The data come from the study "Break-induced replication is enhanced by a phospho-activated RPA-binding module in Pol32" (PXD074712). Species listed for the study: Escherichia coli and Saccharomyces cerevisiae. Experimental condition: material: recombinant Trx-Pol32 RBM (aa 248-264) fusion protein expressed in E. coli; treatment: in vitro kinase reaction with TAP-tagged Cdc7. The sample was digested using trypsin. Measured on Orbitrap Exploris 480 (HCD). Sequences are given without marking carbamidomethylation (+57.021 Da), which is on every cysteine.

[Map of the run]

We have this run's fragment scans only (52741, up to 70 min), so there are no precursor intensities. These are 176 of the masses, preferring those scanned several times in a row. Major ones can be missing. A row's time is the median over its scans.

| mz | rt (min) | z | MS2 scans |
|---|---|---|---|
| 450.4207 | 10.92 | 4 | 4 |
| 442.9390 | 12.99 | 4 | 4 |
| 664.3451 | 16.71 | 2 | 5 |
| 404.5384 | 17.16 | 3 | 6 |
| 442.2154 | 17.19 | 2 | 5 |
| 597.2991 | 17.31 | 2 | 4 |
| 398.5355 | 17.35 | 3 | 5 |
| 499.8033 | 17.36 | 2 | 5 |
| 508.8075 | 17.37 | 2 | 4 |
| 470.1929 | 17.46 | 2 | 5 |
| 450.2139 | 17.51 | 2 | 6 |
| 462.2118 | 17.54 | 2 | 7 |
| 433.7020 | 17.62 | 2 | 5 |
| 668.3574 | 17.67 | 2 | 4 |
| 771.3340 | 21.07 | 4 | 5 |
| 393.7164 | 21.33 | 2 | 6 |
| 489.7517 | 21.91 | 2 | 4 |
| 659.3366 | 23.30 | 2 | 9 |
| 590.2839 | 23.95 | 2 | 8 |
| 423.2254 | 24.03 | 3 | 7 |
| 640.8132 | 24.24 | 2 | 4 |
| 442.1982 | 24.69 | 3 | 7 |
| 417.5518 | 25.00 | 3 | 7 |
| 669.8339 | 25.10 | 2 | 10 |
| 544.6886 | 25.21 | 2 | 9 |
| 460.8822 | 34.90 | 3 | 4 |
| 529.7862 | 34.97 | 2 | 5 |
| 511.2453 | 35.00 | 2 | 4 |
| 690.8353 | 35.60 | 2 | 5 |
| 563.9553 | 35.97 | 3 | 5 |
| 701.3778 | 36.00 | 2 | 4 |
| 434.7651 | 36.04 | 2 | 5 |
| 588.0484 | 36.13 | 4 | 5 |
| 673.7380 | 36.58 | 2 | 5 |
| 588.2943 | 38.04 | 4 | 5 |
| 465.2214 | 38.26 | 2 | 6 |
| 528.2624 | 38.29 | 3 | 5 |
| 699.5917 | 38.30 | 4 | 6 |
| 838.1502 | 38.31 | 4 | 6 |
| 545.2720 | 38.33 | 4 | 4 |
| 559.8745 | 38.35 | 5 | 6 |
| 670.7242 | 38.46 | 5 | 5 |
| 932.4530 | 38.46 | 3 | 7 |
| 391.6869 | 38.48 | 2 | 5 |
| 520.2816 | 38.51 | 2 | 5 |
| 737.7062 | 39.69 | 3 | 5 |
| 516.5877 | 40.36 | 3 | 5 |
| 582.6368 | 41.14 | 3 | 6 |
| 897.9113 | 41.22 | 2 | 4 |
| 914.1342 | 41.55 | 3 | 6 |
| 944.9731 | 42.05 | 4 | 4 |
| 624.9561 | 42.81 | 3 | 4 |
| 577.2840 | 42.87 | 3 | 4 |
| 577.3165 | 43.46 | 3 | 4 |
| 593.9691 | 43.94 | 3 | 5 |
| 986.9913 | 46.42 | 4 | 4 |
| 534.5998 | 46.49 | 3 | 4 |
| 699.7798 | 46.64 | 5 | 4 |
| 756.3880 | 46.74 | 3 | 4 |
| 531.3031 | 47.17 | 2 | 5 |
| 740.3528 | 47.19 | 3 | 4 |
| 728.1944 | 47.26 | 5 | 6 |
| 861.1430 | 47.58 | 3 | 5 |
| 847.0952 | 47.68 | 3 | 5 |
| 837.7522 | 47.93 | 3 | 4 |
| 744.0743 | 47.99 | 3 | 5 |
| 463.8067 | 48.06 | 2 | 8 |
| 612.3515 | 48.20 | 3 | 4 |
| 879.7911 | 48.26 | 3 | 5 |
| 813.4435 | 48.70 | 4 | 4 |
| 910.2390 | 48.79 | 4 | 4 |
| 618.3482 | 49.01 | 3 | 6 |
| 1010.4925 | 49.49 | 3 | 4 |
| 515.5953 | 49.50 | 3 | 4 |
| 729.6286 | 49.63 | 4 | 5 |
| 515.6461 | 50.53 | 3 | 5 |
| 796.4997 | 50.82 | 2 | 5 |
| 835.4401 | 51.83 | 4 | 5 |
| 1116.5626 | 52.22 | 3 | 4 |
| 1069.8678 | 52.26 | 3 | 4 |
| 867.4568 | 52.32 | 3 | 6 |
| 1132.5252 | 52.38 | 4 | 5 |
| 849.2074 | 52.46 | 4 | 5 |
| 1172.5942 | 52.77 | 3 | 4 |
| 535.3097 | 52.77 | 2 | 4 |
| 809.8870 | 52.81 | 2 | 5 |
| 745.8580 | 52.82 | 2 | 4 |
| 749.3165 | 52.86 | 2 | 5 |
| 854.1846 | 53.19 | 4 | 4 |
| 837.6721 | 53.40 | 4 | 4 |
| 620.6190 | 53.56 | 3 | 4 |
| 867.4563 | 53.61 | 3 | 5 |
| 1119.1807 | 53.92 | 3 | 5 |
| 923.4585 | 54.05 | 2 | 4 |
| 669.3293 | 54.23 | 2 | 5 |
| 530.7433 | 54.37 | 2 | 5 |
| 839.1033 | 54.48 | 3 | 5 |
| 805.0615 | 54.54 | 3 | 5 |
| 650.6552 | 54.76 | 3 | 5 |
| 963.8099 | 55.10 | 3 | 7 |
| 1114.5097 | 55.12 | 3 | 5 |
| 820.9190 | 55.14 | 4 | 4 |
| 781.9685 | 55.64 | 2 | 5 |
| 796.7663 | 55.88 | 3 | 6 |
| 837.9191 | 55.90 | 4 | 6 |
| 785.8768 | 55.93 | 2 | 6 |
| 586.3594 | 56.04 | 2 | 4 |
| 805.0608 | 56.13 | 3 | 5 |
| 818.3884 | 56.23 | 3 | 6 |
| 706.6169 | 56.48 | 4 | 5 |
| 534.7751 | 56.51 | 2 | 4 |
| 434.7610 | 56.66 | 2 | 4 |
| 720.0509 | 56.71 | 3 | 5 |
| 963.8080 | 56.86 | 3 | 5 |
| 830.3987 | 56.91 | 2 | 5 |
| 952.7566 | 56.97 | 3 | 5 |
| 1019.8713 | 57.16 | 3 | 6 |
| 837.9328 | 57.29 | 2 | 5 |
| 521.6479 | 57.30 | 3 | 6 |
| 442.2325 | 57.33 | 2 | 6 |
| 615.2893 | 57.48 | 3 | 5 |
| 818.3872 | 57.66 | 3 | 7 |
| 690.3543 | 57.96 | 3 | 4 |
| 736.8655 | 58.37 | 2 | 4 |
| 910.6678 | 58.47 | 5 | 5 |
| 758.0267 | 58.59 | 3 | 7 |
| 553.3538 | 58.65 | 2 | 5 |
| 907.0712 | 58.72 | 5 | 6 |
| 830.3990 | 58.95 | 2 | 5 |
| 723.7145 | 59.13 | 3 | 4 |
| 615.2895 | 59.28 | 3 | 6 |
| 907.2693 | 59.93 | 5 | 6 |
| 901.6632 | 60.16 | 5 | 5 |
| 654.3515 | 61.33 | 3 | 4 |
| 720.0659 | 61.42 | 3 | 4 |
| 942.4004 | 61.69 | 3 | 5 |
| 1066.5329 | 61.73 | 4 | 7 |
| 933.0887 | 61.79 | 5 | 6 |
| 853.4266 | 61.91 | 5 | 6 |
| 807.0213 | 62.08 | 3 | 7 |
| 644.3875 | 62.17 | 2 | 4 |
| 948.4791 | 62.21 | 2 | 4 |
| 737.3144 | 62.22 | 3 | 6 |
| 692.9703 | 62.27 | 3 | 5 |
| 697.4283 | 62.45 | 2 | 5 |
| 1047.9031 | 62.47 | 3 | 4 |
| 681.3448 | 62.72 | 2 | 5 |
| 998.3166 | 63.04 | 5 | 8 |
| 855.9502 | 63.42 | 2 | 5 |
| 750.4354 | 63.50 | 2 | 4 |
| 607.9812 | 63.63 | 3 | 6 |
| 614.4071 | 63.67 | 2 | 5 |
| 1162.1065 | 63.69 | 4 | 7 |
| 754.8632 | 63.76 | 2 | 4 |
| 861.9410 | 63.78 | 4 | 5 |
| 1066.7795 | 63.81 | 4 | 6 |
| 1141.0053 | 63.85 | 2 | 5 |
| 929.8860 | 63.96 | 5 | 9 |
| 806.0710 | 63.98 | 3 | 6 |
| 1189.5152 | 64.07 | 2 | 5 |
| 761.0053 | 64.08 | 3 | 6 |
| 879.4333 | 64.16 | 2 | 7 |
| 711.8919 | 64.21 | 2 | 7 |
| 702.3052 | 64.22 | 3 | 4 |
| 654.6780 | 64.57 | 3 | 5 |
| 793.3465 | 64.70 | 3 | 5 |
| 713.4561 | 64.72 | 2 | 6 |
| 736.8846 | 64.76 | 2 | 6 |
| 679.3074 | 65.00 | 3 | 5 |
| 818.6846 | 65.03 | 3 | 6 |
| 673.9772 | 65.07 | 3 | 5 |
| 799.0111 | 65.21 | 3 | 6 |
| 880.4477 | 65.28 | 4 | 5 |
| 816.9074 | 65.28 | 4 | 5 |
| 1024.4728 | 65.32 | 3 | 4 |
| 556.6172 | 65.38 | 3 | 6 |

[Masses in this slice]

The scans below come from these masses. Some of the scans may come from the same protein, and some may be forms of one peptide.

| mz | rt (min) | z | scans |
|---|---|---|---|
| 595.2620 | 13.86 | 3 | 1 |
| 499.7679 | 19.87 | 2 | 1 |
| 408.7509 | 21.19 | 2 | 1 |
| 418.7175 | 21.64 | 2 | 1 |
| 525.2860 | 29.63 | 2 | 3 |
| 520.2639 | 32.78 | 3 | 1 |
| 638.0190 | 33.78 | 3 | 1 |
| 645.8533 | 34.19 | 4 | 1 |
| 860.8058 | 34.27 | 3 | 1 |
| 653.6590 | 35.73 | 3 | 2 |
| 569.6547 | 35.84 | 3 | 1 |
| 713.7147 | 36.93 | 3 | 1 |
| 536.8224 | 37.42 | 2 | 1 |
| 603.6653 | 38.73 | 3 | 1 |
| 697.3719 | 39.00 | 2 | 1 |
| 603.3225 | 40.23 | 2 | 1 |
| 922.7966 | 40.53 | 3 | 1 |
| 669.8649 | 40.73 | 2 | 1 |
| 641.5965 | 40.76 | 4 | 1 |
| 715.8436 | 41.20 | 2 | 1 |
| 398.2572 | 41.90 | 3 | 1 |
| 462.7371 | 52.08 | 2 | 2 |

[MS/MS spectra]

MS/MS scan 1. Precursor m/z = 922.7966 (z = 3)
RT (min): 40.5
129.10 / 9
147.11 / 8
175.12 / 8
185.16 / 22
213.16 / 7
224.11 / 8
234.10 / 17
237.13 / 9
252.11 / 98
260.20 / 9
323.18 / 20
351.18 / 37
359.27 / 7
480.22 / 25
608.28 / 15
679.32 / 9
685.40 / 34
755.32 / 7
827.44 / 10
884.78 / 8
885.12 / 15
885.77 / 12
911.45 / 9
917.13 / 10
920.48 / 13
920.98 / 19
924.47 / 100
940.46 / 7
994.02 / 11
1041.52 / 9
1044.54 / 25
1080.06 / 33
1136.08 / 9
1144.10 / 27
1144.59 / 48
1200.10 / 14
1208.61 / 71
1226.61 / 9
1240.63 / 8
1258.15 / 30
Assignment: GGHVEQATFWTGLRPMTPDGTPVVGR (90%)
Annotated peaks:
175.12  y1
685.40  y7
1226.61  y12
827.44  y16^2+
920.48  y17^2+
994.02  y18^2+
1044.54  y19^2+
1080.06  y20^2+
1144.10  y21^2+
1208.61  y22^2+
1258.15  y23^2+
884.78  y24^3+
252.11  b3
351.18  b4
480.22  b5
608.28  b6
679.32  b7
1200.10  y22-NH3^2+
234.10  b3-H2O
224.11  a3
323.18  a4
917.13  precursor-NH3^3+
237.13  int(HV)
885.12  y24^3+ isotope
920.98  y17^2+ isotope
1144.59  y21^2+ isotope

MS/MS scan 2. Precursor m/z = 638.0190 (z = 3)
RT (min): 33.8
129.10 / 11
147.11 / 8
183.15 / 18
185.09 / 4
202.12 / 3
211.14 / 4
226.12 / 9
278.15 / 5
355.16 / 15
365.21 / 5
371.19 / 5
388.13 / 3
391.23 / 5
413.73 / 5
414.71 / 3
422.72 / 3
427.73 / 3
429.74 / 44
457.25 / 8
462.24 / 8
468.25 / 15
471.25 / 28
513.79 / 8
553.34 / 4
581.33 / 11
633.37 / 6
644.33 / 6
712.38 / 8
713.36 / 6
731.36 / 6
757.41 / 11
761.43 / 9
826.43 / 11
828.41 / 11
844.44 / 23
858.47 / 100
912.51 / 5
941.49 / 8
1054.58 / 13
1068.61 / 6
Assignment: KKEEEISPIPQELLMK (99%)
Annotated peaks:
147.11  y1
278.15  y2
391.23  y3
633.37  y5
761.43  y6
858.47  y7
429.74  y7^2+
1068.61  y9
129.10  b2^2+
644.33  b5
757.41  b6
844.44  b7
422.72  b7^2+
941.49  b8
471.25  b8^2+
1054.58  b9
826.43  b7-H2O
462.24  b8-H2O^2+
183.15  int(PI-CO)
185.09  int(SP)
211.14  int(PI)
226.12  int(PQ)
355.16  int(PQE)
371.19  int(QEL)
468.25  int(IPQE)
581.33  int(PQELL)

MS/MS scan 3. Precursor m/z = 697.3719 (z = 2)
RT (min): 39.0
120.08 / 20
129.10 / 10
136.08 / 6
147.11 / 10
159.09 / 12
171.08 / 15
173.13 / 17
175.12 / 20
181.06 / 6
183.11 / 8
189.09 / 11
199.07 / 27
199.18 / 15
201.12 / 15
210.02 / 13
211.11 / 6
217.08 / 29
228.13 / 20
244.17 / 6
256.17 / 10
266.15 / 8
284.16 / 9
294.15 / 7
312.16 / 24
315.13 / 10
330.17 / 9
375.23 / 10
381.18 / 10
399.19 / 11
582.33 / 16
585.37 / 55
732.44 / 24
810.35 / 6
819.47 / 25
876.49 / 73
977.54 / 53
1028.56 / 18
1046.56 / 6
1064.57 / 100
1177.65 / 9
Assignment: ESISTGSFPITVR (99%)
Annotated peaks:
175.12  y1
375.23  y3
585.37  y5
732.44  y6
819.47  y7
876.49  y8
977.54  y9
1064.57  y10
1177.65  y11
217.08  b2
330.17  b3
1046.56  y10-H2O
199.07  b2-H2O
312.16  b3-H2O
399.19  b4-H2O
189.09  a2
173.13  int(SI-CO)
183.11  int(SI-H2O)
201.12  int(SI)
120.08  Imm-F

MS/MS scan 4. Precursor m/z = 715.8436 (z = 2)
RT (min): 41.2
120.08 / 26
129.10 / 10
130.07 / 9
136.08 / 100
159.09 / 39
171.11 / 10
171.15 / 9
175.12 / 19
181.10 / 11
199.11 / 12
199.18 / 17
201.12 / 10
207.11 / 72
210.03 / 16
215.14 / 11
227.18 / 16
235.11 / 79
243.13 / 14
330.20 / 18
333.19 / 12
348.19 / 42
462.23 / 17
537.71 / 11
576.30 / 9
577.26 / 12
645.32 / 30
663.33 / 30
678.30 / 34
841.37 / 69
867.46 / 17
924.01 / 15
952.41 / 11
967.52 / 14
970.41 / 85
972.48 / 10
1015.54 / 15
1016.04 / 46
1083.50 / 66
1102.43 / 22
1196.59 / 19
Assignment: SFLLEYTDETGR (99%)
Annotated peaks:
175.12  y1
333.19  y3
462.23  y4
577.26  y5
678.30  y6
841.37  y7
970.41  y8
1083.50  y9
1196.59  y10
235.11  b2
348.19  b3
207.11  a2
199.18  int(LL-CO)
215.14  int(LE-CO)
227.18  int(LL)
243.13  int(LE)
120.08  Imm-F
136.08  Imm-Y

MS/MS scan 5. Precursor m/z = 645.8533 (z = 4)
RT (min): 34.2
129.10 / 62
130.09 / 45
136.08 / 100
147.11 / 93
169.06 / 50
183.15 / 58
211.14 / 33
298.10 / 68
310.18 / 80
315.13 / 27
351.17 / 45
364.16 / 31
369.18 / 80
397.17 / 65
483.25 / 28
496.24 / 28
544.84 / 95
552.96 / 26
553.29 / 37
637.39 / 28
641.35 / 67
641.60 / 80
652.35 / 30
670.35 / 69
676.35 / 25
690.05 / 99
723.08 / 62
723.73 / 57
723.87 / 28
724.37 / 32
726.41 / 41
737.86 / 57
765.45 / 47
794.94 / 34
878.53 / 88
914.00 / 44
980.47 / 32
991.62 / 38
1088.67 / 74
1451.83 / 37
Assignment: QGEVVLQTHHPEHPLLQTLLYK (99%)
Annotated peaks:
147.11  y1
310.18  y2
637.39  y5
765.45  y6
878.53  y7
991.62  y8
1088.67  y9
544.84  y9^2+
1451.83  y12
726.41  y12^2+
794.94  y13^2+
914.00  y15^2+
652.35  y16^3+
690.05  y17^3+
723.08  y18^3+
315.13  b3
129.10  y1-H2O
130.09  y1-NH3
169.06  b2-NH3
298.10  b3-NH3
397.17  b4-NH3
496.24  b5-NH3
737.86  b13-H2O^2+
641.35  precursor-H2O^4+
641.60  precursor-NH3^4+
183.15  int(PL-CO)
211.14  int(PL)
364.16  int(HPE)
136.08  Imm-Y

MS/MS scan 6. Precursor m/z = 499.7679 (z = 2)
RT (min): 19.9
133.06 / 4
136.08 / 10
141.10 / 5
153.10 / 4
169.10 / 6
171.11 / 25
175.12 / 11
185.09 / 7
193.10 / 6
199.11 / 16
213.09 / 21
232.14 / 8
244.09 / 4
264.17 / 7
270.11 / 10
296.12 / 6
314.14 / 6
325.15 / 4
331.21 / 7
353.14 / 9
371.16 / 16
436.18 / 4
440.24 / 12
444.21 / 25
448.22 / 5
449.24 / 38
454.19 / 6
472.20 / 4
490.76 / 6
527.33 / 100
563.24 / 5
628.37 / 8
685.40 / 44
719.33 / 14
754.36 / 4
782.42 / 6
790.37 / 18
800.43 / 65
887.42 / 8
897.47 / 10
Assignment: TPDGTPVVGR (99%)
Annotated peaks:
175.12  y1
232.14  y2
331.21  y3
527.33  y5
264.17  y5^2+
628.37  y6
685.40  y7
800.43  y8
897.47  y9
449.24  y9^2+
199.11  b2
314.14  b3
371.16  b4
472.20  b5
782.42  y8-H2O
440.24  y9-H2O^2+
296.12  b3-H2O
353.14  b4-H2O
454.19  b5-H2O
171.11  a2
490.76  precursor-H2O^2+
185.09  int(PD-CO)
213.09  int(PD)
270.11  int(PDG)

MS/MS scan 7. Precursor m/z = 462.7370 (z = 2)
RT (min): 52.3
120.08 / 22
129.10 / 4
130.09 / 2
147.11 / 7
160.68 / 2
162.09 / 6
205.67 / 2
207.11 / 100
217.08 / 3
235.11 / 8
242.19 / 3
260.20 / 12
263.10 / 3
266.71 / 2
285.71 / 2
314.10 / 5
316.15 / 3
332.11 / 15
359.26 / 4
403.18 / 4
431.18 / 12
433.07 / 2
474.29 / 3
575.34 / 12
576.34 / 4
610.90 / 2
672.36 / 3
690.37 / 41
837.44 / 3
Assignment: none found

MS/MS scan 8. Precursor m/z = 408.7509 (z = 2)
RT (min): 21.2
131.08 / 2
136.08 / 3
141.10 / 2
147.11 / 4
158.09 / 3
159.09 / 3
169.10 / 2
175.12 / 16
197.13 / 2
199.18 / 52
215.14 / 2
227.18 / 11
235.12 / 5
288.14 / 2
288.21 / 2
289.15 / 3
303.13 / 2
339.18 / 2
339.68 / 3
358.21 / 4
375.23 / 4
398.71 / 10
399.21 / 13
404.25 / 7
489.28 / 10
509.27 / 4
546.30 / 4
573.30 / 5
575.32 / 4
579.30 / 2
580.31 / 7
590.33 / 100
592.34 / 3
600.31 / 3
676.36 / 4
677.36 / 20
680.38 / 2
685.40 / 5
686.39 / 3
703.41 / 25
Assignment: IITNSLR (99%)
Annotated peaks:
175.12  y1
288.21  y2
375.23  y3
489.28  y4
590.33  y5
703.41  y6
227.18  b2
158.09  y1-NH3
358.21  y3-NH3
573.30  y5-NH3
685.40  y6-H2O
199.18  a2
197.13  int(IT-H2O)
215.14  int(IT)
303.13  int(TNS)

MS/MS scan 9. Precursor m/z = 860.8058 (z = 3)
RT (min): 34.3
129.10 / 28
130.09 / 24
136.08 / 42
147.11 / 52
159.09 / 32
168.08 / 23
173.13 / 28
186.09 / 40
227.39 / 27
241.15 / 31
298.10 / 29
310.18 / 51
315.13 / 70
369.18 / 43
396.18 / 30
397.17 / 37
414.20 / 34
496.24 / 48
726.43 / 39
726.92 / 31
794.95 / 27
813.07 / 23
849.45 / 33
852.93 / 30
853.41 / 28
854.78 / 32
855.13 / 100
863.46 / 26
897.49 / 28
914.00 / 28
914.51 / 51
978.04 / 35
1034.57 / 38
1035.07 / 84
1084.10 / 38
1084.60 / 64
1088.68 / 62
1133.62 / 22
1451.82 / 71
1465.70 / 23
Same neutral mass as scan 5, at another charge and at about the same time. Recurring here: scan 5's b3, y1, y2, y9, y12, y12^2+, y13^2+ and y15^2+.
Assignment: QGEVVLQTHHPEHPLLQTLLYK (99%)
Annotated peaks:
147.11  y1
310.18  y2
1088.68  y9
1451.82  y12
726.43  y12^2+
794.95  y13^2+
863.46  y14^2+
914.00  y15^2+
978.04  y16^2+
1034.57  y17^2+
1084.10  y18^2+
1133.62  y19^2+
186.09  b2
315.13  b3
414.20  b4
129.10  y1-H2O
130.09  y1-NH3
168.08  b2-H2O
298.10  b3-NH3
396.18  b4-H2O
397.17  b4-NH3
496.24  b5-NH3
854.78  precursor-H2O^3+
855.13  precursor-NH3^3+
136.08  Imm-Y
914.51  y15^2+ isotope
1035.07  y17^2+ isotope
1084.60  y18^2+ isotope

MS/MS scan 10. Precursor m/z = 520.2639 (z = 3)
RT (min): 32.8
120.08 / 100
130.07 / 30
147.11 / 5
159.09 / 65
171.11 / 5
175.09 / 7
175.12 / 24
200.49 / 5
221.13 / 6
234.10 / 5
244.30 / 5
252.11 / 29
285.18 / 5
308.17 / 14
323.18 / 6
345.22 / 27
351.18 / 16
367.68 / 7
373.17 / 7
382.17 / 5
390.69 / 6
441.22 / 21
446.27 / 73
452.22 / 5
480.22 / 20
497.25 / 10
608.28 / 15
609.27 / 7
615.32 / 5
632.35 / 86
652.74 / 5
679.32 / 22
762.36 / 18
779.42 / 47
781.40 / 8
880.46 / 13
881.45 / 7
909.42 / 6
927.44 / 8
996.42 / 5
Relative to scan 1, this peptide measures about 1207.60 Da lighter. Shared peaks include that scan's b3, b4, b5, b6, b7 and y1.
Assignment: GGHVEQATFWTGLR (99%)
Annotated peaks:
175.12  y1
345.22  y3
446.27  y4
632.35  y5
779.42  y6
880.46  y7
252.11  b3
351.18  b4
480.22  b5
608.28  b6
679.32  b7
390.69  b8^2+
927.44  b9
615.32  y5-NH3
308.17  y5-NH3^2+
234.10  b3-H2O
762.36  b8-H2O
382.17  b8-NH3^2+
909.42  b9-H2O
323.18  a4
452.22  a5
171.11  int(GL)
120.08  Imm-F
159.09  Imm-W

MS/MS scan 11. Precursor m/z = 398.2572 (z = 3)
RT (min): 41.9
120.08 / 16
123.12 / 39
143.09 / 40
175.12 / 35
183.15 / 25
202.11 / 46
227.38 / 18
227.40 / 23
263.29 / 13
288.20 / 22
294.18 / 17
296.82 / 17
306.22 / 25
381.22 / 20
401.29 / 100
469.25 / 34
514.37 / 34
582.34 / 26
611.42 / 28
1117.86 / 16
Assignment: LFHALPILLR (99%)
Annotated peaks:
175.12  y1
288.20  y2
401.29  y3
514.37  y4
611.42  y5
306.22  y5^2+
469.25  b4
582.34  b5
120.08  Imm-F

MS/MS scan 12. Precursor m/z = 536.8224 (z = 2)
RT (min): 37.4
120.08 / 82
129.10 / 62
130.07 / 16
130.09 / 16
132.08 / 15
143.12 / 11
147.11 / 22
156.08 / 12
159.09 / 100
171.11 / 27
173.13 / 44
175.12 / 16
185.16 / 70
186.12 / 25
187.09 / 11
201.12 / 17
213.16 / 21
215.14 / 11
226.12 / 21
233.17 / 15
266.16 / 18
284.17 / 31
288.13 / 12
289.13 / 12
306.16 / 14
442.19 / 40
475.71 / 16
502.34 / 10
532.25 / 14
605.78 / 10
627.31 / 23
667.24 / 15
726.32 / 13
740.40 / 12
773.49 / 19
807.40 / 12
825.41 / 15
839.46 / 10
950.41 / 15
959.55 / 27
Assignment: LGEGTLITLR (90%)
Annotated peaks:
175.12  y1
502.34  y4
773.49  y7
959.55  y9
171.11  b2
143.12  a2

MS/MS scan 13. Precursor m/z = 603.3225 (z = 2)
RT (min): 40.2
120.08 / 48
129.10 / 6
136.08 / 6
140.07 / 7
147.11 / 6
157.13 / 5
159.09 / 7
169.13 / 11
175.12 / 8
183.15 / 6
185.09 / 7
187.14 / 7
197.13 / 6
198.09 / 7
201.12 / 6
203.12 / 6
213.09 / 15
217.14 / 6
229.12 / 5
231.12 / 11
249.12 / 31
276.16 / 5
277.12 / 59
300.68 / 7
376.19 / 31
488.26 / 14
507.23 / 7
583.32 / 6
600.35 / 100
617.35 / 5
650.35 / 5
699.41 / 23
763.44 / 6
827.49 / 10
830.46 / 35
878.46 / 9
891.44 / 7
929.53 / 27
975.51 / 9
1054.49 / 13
Assignment: FEVMVPGGTLR (99%)
Annotated peaks:
175.12  y1
600.35  y6
300.68  y6^2+
699.41  y7
830.46  y8
929.53  y9
277.12  b2
376.19  b3
507.23  b4
583.32  y6-NH3
249.12  a2
169.13  int(VP-CO)
197.13  int(VP)
201.12  int(EV-CO)
229.12  int(EV)
120.08  Imm-F

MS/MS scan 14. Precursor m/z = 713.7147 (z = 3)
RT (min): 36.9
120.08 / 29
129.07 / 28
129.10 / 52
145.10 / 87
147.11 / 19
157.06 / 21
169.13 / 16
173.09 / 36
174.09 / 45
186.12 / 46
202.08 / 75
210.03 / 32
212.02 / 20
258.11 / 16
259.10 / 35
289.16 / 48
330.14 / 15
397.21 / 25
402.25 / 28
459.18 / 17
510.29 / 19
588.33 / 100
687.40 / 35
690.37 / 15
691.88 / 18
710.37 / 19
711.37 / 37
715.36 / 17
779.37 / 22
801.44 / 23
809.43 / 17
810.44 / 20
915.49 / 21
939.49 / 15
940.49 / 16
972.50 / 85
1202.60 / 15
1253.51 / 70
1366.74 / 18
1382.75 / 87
Assignment: NSGAELGKPVTIGNNVWIGGR (99%)
Annotated peaks:
289.16  y3
402.25  y4
588.33  y5
687.40  y6
801.44  y7
915.49  y8
972.50  y9
1382.75  y13
691.88  y13^2+
202.08  b2
259.10  b3
330.14  b4
459.18  b5
174.09  a2
129.07  int(GA)
186.12  int(GK)
258.11  int(GAE)

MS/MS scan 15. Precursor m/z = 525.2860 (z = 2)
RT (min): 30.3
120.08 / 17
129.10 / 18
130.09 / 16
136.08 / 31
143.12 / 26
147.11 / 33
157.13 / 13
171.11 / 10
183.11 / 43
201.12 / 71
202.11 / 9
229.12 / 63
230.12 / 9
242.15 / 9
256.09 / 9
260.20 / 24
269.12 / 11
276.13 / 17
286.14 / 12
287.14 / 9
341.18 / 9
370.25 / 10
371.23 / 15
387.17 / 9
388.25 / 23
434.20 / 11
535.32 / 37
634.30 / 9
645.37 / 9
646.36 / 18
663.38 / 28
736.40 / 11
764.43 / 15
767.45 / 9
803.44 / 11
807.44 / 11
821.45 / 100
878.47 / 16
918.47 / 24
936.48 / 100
Assignment: LDGTQFQLK (99%)
Annotated peaks:
147.11  y1
260.20  y2
388.25  y3
535.32  y4
663.38  y5
764.43  y6
821.45  y7
936.48  y8
229.12  b2
286.14  b3
129.10  y1-H2O
130.09  y1-NH3
370.25  y3-H2O
371.23  y3-NH3
646.36  y5-NH3
803.44  y7-H2O
918.47  y8-H2O
201.12  a2
242.15  int(QL)
269.12  int(GTQ-H2O)
276.13  int(QF)
287.14  int(GTQ)
434.20  int(GTQF)
120.08  Imm-F

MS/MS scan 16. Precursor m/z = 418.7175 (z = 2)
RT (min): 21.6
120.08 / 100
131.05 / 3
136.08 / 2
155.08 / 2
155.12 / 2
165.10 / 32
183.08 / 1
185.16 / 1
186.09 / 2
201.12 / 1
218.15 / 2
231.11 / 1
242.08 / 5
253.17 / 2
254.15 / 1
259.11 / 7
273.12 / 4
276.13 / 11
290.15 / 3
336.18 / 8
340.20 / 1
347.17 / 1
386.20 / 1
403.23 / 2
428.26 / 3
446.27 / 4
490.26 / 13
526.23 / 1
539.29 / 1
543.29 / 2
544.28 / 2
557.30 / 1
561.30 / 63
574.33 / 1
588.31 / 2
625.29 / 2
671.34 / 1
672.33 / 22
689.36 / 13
Assignment: FQASLRD (99%)
Annotated peaks:
290.15  y2
403.23  y3
490.26  y4
561.30  y5
689.36  y6
276.13  b2
347.17  b3
273.12  y2-NH3
386.20  y3-NH3
543.29  y5-H2O
544.28  y5-NH3
671.34  y6-H2O
672.33  y6-NH3
336.18  y6-H2O^2+
259.11  b2-NH3
201.12  int(SL)
428.26  int(ASLR)
120.08  Imm-F

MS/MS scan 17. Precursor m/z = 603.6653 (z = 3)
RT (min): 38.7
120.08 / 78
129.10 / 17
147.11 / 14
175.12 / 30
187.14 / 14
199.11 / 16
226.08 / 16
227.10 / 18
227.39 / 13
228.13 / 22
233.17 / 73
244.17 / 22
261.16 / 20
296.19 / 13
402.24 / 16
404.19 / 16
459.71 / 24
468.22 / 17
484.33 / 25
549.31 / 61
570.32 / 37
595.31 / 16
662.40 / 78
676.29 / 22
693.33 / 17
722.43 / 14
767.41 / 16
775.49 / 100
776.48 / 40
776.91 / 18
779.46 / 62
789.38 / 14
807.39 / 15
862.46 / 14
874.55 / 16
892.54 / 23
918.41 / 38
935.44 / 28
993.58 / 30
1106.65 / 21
Assignment: QHLQADNQVILFLNR (99%)
Annotated peaks:
175.12  y1
402.24  y3
549.31  y4
662.40  y5
775.49  y6
874.55  y7
693.33  b6
404.19  b7^2+
935.44  b8
468.22  b8^2+
789.38  b7-H2O
918.41  b8-NH3
459.71  b8-NH3^2+
228.13  int(QV)
120.08  Imm-F
Likely interfering peptide: IFEDNSLTIGHTPLVR, charge 3, m/z 604.66; its peaks: b2 261.16, y4 484.33, y6 722.43, y7 779.46, y8 892.54, y9 993.58

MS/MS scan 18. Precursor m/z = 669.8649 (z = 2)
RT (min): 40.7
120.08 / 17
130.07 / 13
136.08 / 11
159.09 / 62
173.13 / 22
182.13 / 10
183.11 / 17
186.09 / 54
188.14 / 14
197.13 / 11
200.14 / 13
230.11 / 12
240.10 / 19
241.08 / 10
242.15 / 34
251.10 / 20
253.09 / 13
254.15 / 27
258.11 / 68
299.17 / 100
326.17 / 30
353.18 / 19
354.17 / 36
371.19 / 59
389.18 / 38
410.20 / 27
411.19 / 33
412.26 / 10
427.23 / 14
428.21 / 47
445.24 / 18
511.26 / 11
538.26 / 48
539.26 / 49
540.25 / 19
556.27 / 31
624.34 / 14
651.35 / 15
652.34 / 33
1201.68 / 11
Assignment: HDQLLMLIAER (60%)
Annotated peaks:
1201.68  y10
253.09  b2

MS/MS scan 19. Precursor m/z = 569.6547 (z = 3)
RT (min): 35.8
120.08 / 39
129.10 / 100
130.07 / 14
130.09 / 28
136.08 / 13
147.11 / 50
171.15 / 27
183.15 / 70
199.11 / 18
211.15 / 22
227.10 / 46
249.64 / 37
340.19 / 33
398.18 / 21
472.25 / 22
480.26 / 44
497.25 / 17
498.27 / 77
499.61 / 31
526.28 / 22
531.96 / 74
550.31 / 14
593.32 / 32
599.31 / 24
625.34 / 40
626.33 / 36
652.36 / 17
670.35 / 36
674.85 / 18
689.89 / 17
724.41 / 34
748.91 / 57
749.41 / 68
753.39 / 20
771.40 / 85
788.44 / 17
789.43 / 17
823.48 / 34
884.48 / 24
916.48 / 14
Assignment: IPPELLQQHLEYVK (90%)
Annotated peaks:
147.11  y1
788.44  y6
916.48  y7
748.91  y12^2+
499.61  y12^3+
531.96  y13^3+
211.15  b2
129.10  y1-H2O
130.09  y1-NH3
771.40  y6-NH3
183.15  a2
340.19  int(PEL)
136.08  Imm-Y
749.41  y12^2+ isotope

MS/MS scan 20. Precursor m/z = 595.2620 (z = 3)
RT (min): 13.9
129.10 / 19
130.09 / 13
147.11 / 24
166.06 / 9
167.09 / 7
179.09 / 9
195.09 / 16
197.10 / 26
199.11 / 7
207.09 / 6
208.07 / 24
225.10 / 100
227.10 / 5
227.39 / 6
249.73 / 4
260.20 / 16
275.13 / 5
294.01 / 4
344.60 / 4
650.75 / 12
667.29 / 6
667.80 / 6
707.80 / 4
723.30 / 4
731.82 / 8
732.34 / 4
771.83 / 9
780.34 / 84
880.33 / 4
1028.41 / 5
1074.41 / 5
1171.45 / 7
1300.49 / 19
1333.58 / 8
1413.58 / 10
Assignment: SHPENDEDREGEELK (90%)
Annotated peaks:
147.11  y1
260.20  y2
1333.58  y11
667.29  y11^2+
731.82  y12^2+
780.34  y13^2+
225.10  b2
129.10  y1-H2O
130.09  y1-NH3
723.30  y12-NH3^2+
771.83  y13-NH3^2+
207.09  b2-H2O
197.10  a2
199.11  int(PE-CO)
227.10  int(PE)

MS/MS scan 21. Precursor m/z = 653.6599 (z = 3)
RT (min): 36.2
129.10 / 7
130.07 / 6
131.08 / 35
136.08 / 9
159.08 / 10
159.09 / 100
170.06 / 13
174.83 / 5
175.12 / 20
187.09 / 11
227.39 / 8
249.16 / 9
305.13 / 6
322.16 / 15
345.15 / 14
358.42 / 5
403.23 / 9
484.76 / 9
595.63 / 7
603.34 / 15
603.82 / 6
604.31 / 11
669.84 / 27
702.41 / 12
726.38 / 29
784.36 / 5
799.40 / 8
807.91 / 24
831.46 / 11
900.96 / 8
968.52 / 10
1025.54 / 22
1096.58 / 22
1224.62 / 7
Assignment: SAWYLNQAGHEVTVIDR (99%)
Annotated peaks:
175.12  y1
403.23  y3
603.34  y5
702.41  y6
831.46  y7
968.52  y8
484.76  y8^2+
1025.54  y9
1096.58  y10
1224.62  y11
669.84  y12^2+
726.38  y13^2+
807.91  y14^2+
900.96  y15^2+
159.08  b2
345.15  b3
603.82  y11-H2O^2+
604.31  y11-NH3^2+
799.40  y14-NH3^2+
131.08  a2
136.08  Imm-Y
159.09  Imm-W

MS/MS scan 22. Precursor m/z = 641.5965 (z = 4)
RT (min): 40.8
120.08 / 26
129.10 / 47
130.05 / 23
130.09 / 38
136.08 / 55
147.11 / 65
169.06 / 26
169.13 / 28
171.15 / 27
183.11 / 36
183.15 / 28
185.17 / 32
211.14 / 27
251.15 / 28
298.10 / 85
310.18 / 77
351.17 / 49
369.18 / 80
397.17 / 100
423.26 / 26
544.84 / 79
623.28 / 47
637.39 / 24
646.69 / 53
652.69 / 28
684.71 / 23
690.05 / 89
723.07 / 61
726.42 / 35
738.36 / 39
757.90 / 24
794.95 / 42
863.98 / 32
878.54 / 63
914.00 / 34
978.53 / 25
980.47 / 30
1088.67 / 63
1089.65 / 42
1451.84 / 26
Relative to scan 5, this peptide measures about 17.03 Da lighter. Shared peaks include scan 5's y9, y9^2+, y12, y12^2+, y13^2+, y15^2+, y17^3+ and y18^3+. Moved by the same mass: scan 5's b3 to 298.10.
Assignment: (-17.03)-QGEVVLQTHHPEHPLLQTLLYK (99%)
Annotated peaks:
147.11  y1
310.18  y2
423.26  y3
637.39  y5
878.54  y7
1088.67  y9
544.84  y9^2+
1451.84  y12
726.42  y12^2+
794.95  y13^2+
914.00  y15^2+
690.05  y17^3+
723.07  y18^3+
169.06  b2
298.10  b3
397.17  b4
738.36  b13^2+
129.10  y1-H2O
130.09  y1-NH3
369.18  a4
183.15  int(PL-CO)
211.14  int(PL)
136.08  Imm-Y

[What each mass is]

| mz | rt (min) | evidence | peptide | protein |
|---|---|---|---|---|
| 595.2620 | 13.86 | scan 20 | SHPENDEDREGEELK | MCM2 |
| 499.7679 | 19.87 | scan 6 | TPDGTPVVGR | dadA |
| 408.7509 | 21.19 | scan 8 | IITNSLR | csqR |
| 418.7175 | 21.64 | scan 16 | FQASLRD | pheT |
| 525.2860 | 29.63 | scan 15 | LDGTQFQLK | dadA |
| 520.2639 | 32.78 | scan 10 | GGHVEQATFWTGLR | dadA |
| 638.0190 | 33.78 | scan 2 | KKEEEISPIPQELLMK | MCM2 |
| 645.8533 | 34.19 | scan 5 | QGEVVLQTHHPEHPLLQTLLYK | priA |
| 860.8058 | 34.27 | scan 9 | QGEVVLQTHHPEHPLLQTLLYK | priA |
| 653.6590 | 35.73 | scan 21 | SAWYLNQAGHEVTVIDR | dadA |
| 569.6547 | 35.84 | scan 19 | IPPELLQQHLEYVK | yhiI |
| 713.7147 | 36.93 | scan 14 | NSGAELGKPVTIGNNVWIGGR | maa |
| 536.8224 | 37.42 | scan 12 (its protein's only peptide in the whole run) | LGEGTLITLR | zntB (rests on one peptide) |
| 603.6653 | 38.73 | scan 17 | QHLQADNQVILFLNR | priA |
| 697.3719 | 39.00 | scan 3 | ESISTGSFPITVR | MCM2 |
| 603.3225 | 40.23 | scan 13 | FEVMVPGGTLR | csqR |
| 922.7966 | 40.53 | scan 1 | GGHVEQATFWTGLRPMTPDGTPVVGR | dadA |
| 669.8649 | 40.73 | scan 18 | HDQLLMLIAER (uncertain) | csqR, if the peptide is right |
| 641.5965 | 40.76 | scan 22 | (-17.03)-QGEVVLQTHHPEHPLLQTLLYK | priA |
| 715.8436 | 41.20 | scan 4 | SFLLEYTDETGR | MCM2 |
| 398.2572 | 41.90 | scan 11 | LFHALPILLR | priA |
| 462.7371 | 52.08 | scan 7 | unlabelled | - |

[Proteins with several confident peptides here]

- Scans 1, 6, 10, 15 and 21: 5 peptides of D-amino acid dehydrogenase (dadA, P0A6J7). These scans cover residues 15-31, 79-87 and 342-367 of its 432 residues.
- Scans 2, 3, 4 and 20: 4 peptides of DNA replication licensing factor MCM2 (MCM2, P29469, Saccharomyces cerevisiae). These scans cover residues 213-224, 706-720, 750-765 and 796-808 of its 868 residues.
- Scans 5, 9, 11, 17 and 22: 3 peptides of Replication restart protein PriA (priA, P17888). These scans cover residues 96-105, 413-427 and 591-612 of its 732 residues.
- Scans 8 and 13: 2 peptides of HTH-type transcriptional repressor CsqR (csqR, P32144). These scans cover residues 123-129 and 140-150 of its 261 residues. Scan 18 may belong here too.